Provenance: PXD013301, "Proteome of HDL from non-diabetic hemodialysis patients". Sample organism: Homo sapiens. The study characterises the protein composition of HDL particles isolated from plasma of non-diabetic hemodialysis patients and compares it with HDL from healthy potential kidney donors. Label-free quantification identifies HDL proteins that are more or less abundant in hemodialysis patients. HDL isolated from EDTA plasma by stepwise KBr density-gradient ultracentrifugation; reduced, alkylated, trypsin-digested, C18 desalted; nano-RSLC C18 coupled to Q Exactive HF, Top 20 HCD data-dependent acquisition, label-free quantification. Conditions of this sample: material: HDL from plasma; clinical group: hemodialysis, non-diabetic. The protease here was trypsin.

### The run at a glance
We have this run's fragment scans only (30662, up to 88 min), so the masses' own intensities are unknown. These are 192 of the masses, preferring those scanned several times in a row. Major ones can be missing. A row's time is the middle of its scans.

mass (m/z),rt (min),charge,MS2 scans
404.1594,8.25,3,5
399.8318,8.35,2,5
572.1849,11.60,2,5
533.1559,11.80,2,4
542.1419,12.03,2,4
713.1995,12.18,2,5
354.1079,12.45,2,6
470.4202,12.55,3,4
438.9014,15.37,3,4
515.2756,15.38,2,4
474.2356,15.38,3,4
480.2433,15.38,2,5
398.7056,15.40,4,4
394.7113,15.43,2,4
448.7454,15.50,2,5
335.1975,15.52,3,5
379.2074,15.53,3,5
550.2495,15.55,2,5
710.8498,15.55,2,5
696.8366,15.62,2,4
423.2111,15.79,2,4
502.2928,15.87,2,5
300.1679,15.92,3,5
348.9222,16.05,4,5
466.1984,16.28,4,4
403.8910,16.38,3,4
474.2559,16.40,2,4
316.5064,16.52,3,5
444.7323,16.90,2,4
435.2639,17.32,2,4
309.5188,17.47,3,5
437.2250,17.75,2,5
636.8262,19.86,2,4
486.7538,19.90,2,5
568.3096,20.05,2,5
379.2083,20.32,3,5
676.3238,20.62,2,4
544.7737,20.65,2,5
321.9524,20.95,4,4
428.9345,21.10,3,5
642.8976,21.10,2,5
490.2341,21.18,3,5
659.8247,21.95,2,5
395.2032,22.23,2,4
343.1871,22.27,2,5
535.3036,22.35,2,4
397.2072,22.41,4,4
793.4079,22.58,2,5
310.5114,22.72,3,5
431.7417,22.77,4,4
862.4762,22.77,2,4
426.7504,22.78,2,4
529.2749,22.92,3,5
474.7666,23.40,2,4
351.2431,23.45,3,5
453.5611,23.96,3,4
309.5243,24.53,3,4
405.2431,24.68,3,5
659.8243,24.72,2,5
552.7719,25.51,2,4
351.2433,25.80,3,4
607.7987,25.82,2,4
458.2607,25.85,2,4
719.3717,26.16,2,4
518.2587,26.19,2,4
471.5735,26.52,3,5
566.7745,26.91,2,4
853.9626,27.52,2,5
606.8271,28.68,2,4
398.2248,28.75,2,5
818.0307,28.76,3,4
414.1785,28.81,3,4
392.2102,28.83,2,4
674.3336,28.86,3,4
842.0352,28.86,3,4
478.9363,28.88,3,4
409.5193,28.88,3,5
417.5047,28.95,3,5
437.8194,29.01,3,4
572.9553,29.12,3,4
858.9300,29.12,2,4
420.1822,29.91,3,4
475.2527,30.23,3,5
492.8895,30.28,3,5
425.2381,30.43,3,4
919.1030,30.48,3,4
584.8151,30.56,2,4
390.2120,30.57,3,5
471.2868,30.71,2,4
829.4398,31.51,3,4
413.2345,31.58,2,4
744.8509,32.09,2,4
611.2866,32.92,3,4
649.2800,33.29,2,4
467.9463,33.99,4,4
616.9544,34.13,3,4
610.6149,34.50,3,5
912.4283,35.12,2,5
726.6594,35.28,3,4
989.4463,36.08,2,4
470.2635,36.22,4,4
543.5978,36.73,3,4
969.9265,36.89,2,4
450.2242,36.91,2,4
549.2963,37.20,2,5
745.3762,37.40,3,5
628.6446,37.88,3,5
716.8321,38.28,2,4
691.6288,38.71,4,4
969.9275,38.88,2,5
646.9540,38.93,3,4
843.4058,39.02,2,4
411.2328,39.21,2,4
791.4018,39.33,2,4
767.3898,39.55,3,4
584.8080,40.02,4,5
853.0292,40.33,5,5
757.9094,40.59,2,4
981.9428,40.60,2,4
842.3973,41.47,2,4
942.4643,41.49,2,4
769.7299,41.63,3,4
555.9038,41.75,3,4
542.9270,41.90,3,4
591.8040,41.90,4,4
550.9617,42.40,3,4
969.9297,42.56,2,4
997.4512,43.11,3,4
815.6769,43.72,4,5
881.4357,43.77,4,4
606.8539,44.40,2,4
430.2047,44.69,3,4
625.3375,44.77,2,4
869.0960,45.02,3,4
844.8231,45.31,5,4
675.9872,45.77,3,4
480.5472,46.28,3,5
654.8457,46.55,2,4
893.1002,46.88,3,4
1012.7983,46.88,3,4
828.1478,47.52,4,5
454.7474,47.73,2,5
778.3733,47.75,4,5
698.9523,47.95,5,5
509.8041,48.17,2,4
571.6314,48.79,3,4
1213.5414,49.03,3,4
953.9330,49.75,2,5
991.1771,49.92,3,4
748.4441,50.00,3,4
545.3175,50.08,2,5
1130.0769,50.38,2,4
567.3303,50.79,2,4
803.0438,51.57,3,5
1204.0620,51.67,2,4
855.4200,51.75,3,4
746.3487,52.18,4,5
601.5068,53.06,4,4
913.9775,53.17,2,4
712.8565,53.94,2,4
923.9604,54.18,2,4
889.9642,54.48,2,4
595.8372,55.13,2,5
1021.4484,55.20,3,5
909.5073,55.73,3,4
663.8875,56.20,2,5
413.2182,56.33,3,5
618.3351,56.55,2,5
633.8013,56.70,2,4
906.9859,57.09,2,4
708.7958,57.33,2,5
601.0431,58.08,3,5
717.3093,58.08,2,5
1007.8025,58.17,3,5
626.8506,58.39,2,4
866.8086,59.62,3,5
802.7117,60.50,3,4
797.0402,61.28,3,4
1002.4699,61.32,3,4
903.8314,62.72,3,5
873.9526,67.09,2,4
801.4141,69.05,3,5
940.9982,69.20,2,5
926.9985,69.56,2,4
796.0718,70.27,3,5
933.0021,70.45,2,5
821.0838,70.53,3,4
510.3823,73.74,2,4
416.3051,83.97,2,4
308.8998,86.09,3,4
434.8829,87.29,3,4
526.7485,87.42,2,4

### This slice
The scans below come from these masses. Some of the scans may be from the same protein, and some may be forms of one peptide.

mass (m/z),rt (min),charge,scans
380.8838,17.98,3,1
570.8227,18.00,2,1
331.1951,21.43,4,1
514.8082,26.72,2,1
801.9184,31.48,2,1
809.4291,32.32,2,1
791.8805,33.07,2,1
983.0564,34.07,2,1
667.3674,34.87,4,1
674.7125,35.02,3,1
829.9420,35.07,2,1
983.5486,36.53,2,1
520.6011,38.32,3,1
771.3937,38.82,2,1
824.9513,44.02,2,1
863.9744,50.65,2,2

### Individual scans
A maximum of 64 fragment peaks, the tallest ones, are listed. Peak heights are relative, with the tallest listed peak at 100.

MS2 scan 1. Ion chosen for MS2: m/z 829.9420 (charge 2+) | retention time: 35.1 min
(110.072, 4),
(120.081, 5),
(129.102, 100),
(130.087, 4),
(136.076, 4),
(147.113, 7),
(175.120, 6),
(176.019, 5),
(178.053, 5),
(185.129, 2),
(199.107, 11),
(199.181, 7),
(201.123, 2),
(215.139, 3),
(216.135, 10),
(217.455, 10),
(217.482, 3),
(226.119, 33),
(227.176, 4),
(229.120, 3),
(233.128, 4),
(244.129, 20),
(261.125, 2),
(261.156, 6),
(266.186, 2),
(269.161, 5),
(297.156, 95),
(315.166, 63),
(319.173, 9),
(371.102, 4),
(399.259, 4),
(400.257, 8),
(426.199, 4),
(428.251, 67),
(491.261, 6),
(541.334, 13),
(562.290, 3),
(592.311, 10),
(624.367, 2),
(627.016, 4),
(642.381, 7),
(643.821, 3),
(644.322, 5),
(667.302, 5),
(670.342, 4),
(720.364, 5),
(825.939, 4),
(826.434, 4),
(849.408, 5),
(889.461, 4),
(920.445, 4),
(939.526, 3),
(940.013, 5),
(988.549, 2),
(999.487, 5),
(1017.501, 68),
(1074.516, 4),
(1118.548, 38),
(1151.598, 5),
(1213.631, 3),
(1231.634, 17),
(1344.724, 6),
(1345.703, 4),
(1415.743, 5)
Likeliest peptide: [Carbamidomethyl]-VSALLTPAEQTGTWK, 70%
Assignments:
129.102 → a1
297.156 → b3-18
1017.501 → y9
428.251 → b4
315.166 → b3
1118.548 → y10
226.119 → b2-18
244.129 → b2
1231.634 → y11
541.334 → b5
199.107 → int(TP)
592.311 → y5
216.135 → a2
400.257 → a4
199.181 → int(LL-28)
147.113 → y1
642.381 → b6
1344.724 → y12
491.261 → y4
1151.598 → b11-17
720.364 → y6
1415.743 → y13
849.408 → y7
999.487 → y9-18
426.199 → int(PAEQ)
227.176 → int(LL)
130.087 → y1-17
399.259 → int(ALLT)
920.445 → y8
1213.631 → y11-18
215.139 → int(LT)
185.129 → int(AL)
624.367 → b6-18

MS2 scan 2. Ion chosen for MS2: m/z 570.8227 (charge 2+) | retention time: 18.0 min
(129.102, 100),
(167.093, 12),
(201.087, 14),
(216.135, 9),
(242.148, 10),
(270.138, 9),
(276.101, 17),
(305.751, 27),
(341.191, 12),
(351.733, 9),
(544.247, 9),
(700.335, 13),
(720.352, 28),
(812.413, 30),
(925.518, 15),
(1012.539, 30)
Likeliest peptide: KSISAALEH[Carbamidomethyl]K, 40%
Assignments:
129.102 → y1-18
812.413 → y7
1012.539 → y9
925.518 → y8
341.191 → y2
216.135 → b2

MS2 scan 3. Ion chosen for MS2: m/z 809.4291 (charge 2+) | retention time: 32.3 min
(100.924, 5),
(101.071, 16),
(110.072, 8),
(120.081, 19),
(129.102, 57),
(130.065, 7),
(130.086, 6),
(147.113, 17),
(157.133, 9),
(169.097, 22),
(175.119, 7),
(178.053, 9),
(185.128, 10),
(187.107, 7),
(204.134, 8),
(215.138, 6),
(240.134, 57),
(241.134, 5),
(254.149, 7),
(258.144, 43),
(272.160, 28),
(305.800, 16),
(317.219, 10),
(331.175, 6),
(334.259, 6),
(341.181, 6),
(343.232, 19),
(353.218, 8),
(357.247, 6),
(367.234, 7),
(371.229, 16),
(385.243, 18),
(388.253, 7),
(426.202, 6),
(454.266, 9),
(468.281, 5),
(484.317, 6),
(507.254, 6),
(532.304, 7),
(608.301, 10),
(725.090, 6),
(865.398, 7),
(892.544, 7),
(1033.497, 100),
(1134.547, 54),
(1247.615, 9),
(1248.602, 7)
Likeliest peptide: VSALLTPAEQTGTW[Oxidation]K, 75%
Assignments:
1033.497 → y9
129.102 → y1-18
240.134 → b3-18
1134.547 → y10
258.144 → b3
272.160 → int(SAL)
169.097 → b2-18
343.232 → a4
385.243 → int(SALL)
147.113 → y1
101.071 → immonium Q
371.229 → b4
608.301 → y5
185.128 → int(AL)
157.133 → int(AL-28)
1247.615 → y11
353.218 → b4-18
187.107 → b2
865.398 → y7
254.149 → int(SAL-18)
130.086 → y1-17
507.254 → y4
331.175 → y2-18
215.138 → int(LT)
484.317 → b5

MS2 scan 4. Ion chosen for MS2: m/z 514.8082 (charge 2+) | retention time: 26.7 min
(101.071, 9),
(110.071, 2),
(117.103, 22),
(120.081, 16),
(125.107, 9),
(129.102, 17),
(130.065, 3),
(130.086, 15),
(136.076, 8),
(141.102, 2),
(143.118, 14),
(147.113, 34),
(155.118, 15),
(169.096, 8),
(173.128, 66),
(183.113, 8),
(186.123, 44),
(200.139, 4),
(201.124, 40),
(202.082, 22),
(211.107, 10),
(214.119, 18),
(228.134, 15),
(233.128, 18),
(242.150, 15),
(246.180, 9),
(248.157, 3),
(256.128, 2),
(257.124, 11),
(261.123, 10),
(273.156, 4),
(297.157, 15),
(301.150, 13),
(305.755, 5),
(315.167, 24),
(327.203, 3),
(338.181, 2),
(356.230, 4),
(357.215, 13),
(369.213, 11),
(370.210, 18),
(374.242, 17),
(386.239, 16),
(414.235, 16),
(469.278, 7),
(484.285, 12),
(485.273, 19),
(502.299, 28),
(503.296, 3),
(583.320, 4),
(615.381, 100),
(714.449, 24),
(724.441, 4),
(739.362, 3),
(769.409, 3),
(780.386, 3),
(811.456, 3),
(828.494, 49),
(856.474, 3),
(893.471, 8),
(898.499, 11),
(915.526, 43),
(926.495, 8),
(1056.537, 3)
Likeliest peptide: LSNVLQQVK, 99%
Assignments:
615.381 → y5
173.128 → a2
828.494 → y7
186.123 → int(NV-28)
915.526 → y8
201.124 → b2
147.113 → y1
502.299 → y4
714.449 → y6
315.167 → b3
202.082 → int(SN)
485.273 → y4-17
214.119 → int(NV)
370.210 → int(LQQ)
129.102 → y1-18
374.242 → y3
414.235 → b4
386.239 → a4
242.150 → int(LQ)
130.086 → y1-17
228.134 → int(QV)
297.157 → b3-18
357.215 → y3-17
301.150 → int(SNV)
484.285 → y4-18
257.124 → int(QQ)
898.499 → y8-17
246.180 → y2
101.071 → immonium Q
183.113 → b2-18
469.278 → int(VLQQ)
356.230 → y3-18
200.139 → int(QV-28)
327.203 → int(NVL)

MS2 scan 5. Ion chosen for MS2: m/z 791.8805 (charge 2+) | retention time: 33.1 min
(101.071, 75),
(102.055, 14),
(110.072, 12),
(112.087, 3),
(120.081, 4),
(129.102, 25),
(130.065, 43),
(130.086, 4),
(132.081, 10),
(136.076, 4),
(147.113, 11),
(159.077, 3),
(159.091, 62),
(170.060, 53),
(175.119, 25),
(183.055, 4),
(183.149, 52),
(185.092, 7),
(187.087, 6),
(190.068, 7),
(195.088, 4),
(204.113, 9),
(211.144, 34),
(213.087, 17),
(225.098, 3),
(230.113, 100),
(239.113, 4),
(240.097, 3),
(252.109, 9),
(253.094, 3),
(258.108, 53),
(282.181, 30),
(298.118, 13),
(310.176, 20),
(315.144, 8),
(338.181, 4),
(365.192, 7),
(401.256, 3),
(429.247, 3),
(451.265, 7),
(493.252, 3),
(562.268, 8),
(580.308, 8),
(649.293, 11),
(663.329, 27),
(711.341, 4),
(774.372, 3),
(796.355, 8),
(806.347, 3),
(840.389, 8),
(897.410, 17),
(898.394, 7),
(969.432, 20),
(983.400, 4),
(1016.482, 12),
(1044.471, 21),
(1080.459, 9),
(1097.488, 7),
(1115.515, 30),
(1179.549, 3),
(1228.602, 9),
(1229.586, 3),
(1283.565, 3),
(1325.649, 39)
Likeliest peptide: AE[Carbamidomethyl]PLAFTFSHDYK, 50%; else [Carbamidomethyl]-AEPLAFTFSHDYK, 15%
Too few site-determining ions to place the modification firmly.
Assignments (top candidate):
230.113 → a2
258.108 → b2
1325.649 → y11
282.181 → int(PLA)
1115.515 → y9
663.329 → y11^2
129.102 → y1-18
1044.471 → y8
310.176 → y2
897.410 → y7
110.072 → immonium H
147.113 → y1
649.293 → y5
1228.602 → y10
796.355 → y6
120.081 → immonium F
130.086 → y1-17
136.076 → immonium Y
240.097 → b2-18
429.247 → int(PLAF)

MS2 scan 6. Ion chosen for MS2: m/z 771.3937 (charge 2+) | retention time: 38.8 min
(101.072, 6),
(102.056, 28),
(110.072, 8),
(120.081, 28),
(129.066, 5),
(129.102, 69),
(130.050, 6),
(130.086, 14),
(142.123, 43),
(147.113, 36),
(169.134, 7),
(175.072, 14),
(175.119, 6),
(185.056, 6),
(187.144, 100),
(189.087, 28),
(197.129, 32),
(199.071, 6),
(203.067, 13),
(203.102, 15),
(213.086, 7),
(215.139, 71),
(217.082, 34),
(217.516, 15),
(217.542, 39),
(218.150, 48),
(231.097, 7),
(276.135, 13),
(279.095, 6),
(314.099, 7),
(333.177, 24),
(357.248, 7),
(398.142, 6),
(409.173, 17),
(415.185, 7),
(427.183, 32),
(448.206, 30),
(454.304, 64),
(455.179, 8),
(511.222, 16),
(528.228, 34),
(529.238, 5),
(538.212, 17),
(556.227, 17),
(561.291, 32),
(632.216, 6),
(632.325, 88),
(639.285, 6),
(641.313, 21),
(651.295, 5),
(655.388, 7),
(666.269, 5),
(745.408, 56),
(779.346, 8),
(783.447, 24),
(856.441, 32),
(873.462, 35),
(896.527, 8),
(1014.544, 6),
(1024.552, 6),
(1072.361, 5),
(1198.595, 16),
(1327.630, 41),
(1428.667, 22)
Likeliest peptide: ITEN[Ammonia-loss]DIQIALDDAK, 40%
Assignments:
187.144 → a2
632.325 → y6
215.139 → b2
129.102 → y1-18
745.408 → y7
218.150 → y2
1327.630 → y12
147.113 → y1
873.462 → y8
528.228 → a5
856.441 → y8-17
561.291 → y5
197.129 → b2-18
448.206 → y4
102.056 → immonium E
333.177 → y3
1428.667 → y13
556.227 → b5
538.212 → b5-18
1198.595 → y11
203.102 → int(TE-28)
130.086 → y1-17
455.179 → int(EN[Ammonia-loss]DI)
779.346 → b7-18
213.086 → int(TE-18)
415.185 → int(ALDD)
231.097 → int(TE)
101.072 → immonium Q
651.295 → b6-18

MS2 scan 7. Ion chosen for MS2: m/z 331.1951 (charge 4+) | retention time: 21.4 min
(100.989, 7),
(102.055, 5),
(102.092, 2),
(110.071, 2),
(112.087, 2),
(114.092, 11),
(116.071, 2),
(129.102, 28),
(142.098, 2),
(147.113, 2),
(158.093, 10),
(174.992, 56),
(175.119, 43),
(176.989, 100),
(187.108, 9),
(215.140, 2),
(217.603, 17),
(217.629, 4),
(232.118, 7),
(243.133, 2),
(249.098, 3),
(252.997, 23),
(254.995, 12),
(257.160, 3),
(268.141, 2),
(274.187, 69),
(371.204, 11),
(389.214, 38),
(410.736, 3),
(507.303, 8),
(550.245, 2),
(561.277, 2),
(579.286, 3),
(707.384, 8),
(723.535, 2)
Likeliest peptide: LKQHIEAIDVR, 99%
Assignments:
274.187 → y2
175.119 → y1
389.214 → y3
371.204 → y3-18
158.093 → y1-17
507.303 → b4
102.055 → immonium E
257.160 → y2-17
410.736 → b7^2
112.087 → immonium R-17
110.071 → immonium H

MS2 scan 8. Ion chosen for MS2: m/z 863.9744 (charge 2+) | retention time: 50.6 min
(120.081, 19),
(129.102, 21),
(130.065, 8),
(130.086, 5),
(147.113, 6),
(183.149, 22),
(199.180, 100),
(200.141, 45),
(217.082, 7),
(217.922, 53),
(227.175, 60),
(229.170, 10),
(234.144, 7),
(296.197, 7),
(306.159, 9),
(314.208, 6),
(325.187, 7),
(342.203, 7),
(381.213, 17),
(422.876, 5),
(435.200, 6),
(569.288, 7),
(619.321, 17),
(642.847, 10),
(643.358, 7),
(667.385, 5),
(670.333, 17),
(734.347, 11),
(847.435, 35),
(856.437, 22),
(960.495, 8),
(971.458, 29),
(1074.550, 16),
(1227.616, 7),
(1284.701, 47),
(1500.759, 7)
Likeliest peptide: LLSEPINIIDALEMR, 99%
Assignments:
199.180 → a2
227.175 → b2
1284.701 → y11
847.435 → y7
619.321 → y5
1074.550 → y9
734.347 → y6
642.847 → y11^2
306.159 → y2
325.187 → int(PIN)
1500.759 → y13
217.082 → int(SE)
296.197 → b3-18
342.203 → int(IID)
435.200 → y3
314.208 → b3

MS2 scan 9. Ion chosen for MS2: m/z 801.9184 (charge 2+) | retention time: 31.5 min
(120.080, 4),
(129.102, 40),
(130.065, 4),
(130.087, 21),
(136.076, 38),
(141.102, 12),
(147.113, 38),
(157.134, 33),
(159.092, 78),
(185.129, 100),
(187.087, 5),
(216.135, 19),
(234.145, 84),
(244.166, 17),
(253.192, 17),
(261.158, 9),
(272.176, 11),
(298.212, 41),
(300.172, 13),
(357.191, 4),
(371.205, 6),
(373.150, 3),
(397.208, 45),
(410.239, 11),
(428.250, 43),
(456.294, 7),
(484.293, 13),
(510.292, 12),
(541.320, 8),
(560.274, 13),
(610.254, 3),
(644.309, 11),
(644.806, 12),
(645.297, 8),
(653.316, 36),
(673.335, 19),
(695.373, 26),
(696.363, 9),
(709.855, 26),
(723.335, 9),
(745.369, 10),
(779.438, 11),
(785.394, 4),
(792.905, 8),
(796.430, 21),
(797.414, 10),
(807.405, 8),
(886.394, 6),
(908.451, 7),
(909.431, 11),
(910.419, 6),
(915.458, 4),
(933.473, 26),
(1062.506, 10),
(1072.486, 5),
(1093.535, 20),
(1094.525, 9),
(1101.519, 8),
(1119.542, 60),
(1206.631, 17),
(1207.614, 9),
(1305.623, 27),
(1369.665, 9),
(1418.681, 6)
Likeliest peptide: LALWGEHTGQLYSK, 99%
Assignments:
185.129 → b2
234.145 → y2
159.092 → immonium W
1119.542 → y10
397.208 → y3
298.212 → b3
129.102 → y1-18
136.076 → immonium Y
147.113 → y1
653.316 → y11^2
157.134 → a2
1305.623 → y11
709.855 → y12^2
695.373 → y6
933.473 → y8
130.087 → y1-17
796.430 → y7
1093.535 → b10
216.135 → y2-18
1206.631 → b11
300.172 → int(LW)
484.293 → b4
560.274 → y10^2
644.806 → y11-17^2
510.292 → y4
272.176 → int(LW-28)
644.309 → y11-18^2
745.369 → y13^2
792.905 → parent-18^2
1101.519 → y10-18
541.320 → b5
807.405 → b7
456.294 → a4
908.451 → b8
371.205 → int(ALW)
915.458 → y8-18
357.191 → int(LWG)
373.150 → int(WGE)

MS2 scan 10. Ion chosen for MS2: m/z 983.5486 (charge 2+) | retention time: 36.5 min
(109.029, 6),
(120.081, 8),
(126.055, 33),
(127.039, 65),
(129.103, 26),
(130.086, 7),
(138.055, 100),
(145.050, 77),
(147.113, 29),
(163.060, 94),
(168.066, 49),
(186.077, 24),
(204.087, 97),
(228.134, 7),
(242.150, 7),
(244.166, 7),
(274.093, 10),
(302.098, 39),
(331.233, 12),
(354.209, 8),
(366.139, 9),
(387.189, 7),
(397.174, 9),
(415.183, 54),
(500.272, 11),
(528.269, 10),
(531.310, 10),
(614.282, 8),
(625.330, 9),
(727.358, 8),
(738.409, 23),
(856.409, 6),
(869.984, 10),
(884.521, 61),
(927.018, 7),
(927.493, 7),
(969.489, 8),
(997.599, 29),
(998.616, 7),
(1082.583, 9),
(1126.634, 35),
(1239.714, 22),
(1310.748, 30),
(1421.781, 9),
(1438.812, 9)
Likeliest peptide: LN[Deamidated]GEIQALELPQKAEALK, 45%
Assignments:
884.521 → y8
415.183 → b4
302.098 → int(N[Deamidated]GE)
1126.634 → y10
1310.748 → y12
147.113 → y1
997.599 → y9
129.103 → y1-18
1239.714 → y11
331.233 → y3
500.272 → a5
528.269 → b5
531.310 → y5
397.174 → b4-18
1082.583 → b10
1438.812 → y13
1421.781 → y13-17
625.330 → int(PQKAEA)
969.489 → b9
727.358 → b7
927.018 → y17^2
387.189 → a4
130.086 → y1-17

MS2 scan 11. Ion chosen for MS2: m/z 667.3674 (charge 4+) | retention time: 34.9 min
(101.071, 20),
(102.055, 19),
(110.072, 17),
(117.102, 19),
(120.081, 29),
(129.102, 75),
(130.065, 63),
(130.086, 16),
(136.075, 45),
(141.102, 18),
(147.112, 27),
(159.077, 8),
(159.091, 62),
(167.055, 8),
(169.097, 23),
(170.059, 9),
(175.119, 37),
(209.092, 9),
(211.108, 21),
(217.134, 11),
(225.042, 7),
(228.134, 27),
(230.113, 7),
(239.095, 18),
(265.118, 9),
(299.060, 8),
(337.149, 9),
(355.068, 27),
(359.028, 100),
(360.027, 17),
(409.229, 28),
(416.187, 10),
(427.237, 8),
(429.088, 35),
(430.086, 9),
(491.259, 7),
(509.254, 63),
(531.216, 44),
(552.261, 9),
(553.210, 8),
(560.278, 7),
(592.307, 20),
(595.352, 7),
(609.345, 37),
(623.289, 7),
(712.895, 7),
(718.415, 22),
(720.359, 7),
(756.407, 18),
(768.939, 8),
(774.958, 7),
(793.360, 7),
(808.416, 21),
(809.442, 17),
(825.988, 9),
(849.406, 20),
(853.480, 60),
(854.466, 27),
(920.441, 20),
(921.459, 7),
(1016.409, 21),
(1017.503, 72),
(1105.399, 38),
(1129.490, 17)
Likeliest peptide: KSISAALEHKVSALLTPAEQTGTWK, 90%
Assignments:
129.102 → y1-18
1017.503 → y9
509.254 → y9^2
159.091 → immonium W
147.112 → y1
718.415 → b14^2
101.071 → immonium Q
920.441 → y8
592.307 → y5
849.406 → y7
102.055 → immonium E
110.072 → immonium H
130.086 → y1-17
491.259 → y4
720.359 → y6
774.958 → b15^2
230.113 → int(SAA)

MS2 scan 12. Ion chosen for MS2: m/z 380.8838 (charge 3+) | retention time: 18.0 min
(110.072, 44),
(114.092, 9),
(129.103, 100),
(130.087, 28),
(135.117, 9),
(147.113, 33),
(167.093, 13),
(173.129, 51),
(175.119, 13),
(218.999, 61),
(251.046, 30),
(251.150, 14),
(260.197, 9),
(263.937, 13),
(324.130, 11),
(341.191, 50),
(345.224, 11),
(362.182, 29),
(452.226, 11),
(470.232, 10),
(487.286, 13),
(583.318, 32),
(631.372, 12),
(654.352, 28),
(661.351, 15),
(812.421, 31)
Likeliest peptide: KSISAALEH[Carbamidomethyl]K, 75%
Assignments:
129.103 → y1-18
341.191 → y2
110.072 → immonium H
147.113 → y1
583.318 → y4
812.421 → y7
130.087 → y1-17
654.352 → y5
487.286 → b5
324.130 → int(EH[Carbamidomethyl])
452.226 → y3-18
470.232 → y3

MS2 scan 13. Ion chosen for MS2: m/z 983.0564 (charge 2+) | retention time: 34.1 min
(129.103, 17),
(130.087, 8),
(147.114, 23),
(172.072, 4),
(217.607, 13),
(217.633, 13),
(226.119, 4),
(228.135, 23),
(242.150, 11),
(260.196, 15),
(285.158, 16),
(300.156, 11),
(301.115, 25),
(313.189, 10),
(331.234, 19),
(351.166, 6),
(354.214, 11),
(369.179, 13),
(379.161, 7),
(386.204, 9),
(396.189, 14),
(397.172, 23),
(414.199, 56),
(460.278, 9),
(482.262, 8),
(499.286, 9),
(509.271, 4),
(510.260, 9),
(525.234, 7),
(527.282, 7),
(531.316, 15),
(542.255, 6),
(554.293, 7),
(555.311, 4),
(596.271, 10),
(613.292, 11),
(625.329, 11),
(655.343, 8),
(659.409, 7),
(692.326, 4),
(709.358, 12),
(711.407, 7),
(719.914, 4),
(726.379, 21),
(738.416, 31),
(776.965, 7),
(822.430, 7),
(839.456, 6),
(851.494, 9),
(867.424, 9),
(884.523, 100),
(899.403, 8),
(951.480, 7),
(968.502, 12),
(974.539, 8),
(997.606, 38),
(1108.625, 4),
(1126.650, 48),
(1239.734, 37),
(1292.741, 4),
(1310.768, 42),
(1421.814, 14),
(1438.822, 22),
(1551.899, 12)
Likeliest peptide: LNGEIQALELPQKAEALK, 99%
Assignments:
884.523 → y8
414.199 → b4
1126.650 → y10
1310.768 → y12
997.606 → y9
1239.734 → y11
301.115 → int(NGE)
228.135 → b2
397.172 → b4-17
147.114 → y1
1438.822 → y13
726.379 → b7
331.234 → y3
129.103 → y1-18
285.158 → b3
260.196 → y2
531.316 → y5
396.189 → b4-18
1421.814 → y13-17
968.502 → b9
709.358 → b7-17
1551.899 → y14
242.150 → int(IQ)
354.214 → int(PQK)
625.329 → int(PQKAEA)
300.156 → int(GEI)
313.189 → int(IQA)
460.278 → y4
499.286 → a5
386.204 → a4
510.260 → b5-17
130.087 → y1-17
655.343 → b6
974.539 → parent-17^2
554.293 → int(PQKAE)
822.430 → b8-17
711.407 → y13-17^2
527.282 → b5
951.480 → b9-17
659.409 → y6
839.456 → b8
509.271 → b5-18
719.914 → y13^2
226.119 → int(PQ)
1108.625 → y10-18
172.072 → int(NG)
555.311 → y10-17^2

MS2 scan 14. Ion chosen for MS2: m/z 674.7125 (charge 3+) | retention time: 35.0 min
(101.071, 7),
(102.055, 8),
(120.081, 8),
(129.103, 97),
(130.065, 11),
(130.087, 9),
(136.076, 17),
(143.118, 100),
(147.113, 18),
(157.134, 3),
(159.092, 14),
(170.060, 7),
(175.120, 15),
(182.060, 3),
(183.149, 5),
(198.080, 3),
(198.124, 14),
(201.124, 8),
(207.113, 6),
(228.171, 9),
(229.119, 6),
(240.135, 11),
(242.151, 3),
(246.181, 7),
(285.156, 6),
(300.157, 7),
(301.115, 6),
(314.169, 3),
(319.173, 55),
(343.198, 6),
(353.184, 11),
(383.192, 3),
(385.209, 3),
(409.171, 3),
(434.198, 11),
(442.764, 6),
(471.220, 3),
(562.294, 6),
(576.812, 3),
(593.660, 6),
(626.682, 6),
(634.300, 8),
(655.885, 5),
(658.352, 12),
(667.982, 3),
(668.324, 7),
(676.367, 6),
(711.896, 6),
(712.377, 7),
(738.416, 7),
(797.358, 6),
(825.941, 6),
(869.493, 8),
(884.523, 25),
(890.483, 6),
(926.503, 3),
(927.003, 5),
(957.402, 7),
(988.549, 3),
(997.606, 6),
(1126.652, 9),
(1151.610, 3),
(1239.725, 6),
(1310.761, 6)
Compared with scan 13, this peptide measures about 57.02 Da heavier. Shared peaks include that scan's y1, y8, y9, y10, y11 and y12. Shifted by that mass: scan 13's b2 to 285.156, b4 to 471.220.
Likeliest peptide: [Carbamidomethyl]-LNGEIQALELPQKAEALK, 85%
Assignments:
143.118 → a1
129.103 → y1-18
884.523 → y8
147.113 → y1
130.087 → y1-17
1126.652 → y10
869.493 → y16^2
102.055 → immonium E
101.071 → immonium Q
300.157 → int(GEI)
301.115 → int(NGE)
285.156 → b2
1239.725 → y11
1310.761 → y12
442.764 → y8^2
997.606 → y9
655.885 → y12^2
927.003 → y17^2 M+1
385.209 → int(AEAL)
314.169 → int(ALE)
926.503 → y17^2
471.220 → b4

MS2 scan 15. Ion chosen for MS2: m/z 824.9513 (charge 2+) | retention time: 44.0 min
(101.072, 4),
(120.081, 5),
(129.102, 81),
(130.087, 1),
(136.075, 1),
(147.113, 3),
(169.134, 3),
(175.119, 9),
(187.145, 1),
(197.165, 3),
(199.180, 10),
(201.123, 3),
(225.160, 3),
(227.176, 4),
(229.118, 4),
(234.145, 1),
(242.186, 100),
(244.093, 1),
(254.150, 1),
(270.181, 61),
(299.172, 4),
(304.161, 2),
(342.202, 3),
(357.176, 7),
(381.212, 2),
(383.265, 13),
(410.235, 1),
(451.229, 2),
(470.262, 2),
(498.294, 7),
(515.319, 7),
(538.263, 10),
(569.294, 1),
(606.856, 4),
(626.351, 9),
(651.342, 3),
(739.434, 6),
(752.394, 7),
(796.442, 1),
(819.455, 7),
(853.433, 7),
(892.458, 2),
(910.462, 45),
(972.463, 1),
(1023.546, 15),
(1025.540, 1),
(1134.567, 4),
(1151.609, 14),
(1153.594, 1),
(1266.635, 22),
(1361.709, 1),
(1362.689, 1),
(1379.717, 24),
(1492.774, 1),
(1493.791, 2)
Likeliest peptide: [Carbamidomethyl]-VLLDQLGTTISFER, 65%
Assignments:
242.186 → a2
129.102 → a1
270.181 → b2
910.462 → y8
1379.717 → y12
1266.635 → y11
1023.546 → y9
1151.609 → y10
383.265 → b3
538.263 → y4
199.180 → int(LL-28)
175.119 → y1
626.351 → b5
498.294 → b4
357.176 → int(LDQ)
853.433 → y7
752.394 → y6
739.434 → b6
120.081 → immonium F
101.072 → immonium Q
227.176 → int(LL)
1134.567 → y10-17
229.118 → int(LD)
299.172 → int(QLG)
201.123 → int(IS)
651.342 → y5
342.202 → int(LLD)
451.229 → y3
470.262 → int(LLDQ)
304.161 → y2
892.458 → y8-18
244.093 → int(DQ)
1362.689 → y12-17
1361.709 → y12-18

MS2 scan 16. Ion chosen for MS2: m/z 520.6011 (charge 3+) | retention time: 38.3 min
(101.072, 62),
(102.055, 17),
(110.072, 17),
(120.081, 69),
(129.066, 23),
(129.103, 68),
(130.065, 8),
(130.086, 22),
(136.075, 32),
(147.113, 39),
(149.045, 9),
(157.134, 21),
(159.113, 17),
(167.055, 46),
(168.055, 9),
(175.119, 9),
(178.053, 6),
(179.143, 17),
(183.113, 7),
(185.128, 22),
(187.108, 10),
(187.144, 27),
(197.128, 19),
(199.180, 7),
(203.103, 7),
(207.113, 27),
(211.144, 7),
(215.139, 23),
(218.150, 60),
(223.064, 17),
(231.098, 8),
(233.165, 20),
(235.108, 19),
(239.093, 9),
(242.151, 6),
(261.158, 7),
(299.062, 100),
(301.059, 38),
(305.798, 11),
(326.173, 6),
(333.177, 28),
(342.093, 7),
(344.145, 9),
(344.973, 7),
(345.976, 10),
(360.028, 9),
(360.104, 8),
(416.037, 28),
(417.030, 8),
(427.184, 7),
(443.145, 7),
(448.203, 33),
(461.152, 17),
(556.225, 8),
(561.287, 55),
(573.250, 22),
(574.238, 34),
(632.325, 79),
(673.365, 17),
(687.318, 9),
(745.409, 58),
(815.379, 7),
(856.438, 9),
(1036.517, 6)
Likeliest peptide: ITEN[Deamidated]DIQIALDDAK, 80%
Assignments:
632.325 → y6
129.103 → y1-18
101.072 → immonium Q
218.150 → y2
745.409 → y7
561.287 → y5
147.113 → y1
574.238 → b5
448.203 → y4
333.177 → y3
187.144 → a2
215.139 → b2
130.086 → y1-17
197.128 → b2-18
461.152 → int(TEN[Deamidated]D)
102.055 → immonium E
687.318 → b6
856.438 → y8-17
344.145 → int(N[Deamidated]DI)
360.104 → int(EN[Deamidated]D)
556.225 → b5-18
342.093 → int(EN[Deamidated]D-18)
815.379 → b7
326.173 → b3-18

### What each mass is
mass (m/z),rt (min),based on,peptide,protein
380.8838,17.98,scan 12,KSISAALEH[Carbamidomethyl]K (uncertain),"APOB, if the peptide is right"
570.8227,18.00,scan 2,KSISAALEH[Carbamidomethyl]K (only a guess),"APOB, if the peptide is right"
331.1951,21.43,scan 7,LKQHIEAIDVR,APOB
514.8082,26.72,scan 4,LSNVLQQVK,APOB
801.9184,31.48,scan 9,LALWGEHTGQLYSK,APOB
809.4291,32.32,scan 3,VSALLTPAEQTGTW[Oxidation]K (uncertain),"APOB, if the peptide is right"
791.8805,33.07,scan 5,AE[Carbamidomethyl]PLAFTFSHDYK (uncertain),"APOB, if the peptide is right"
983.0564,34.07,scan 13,LNGEIQALELPQKAEALK,APOB
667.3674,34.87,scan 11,KSISAALEHKVSALLTPAEQTGTWK,APOB
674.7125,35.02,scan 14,[Carbamidomethyl]-LNGEIQALELPQKAEALK,APOB
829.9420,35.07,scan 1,[Carbamidomethyl]-VSALLTPAEQTGTWK (uncertain),"APOB, if the peptide is right"
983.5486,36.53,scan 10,LN[Deamidated]GEIQALELPQKAEALK (only a guess),"APOB, if the peptide is right"
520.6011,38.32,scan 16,ITEN[Deamidated]DIQIALDDAK (uncertain),"APOB, if the peptide is right"
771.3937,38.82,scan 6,ITEN[Ammonia-loss]DIQIALDDAK (only a guess),"APOB, if the peptide is right"
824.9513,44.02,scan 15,[Carbamidomethyl]-VLLDQLGTTISFER (uncertain),"APOB, if the peptide is right"
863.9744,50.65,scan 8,LLSEPINIIDALEMR,APOB

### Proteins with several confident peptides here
- Scans 4, 7, 8, 9, 11, 13 and 14: 6 peptides of Apolipoprotein B-100 (APOB, P04114). These scans cover residues 1917-1930, 1958-1982, 2029-2043, 2285-2295, 2377-2385 and 2450-2467 of its 4563 residues. Scans 1, 2, 3, 5, 6, 10, 12, 15 and 16 may belong here too.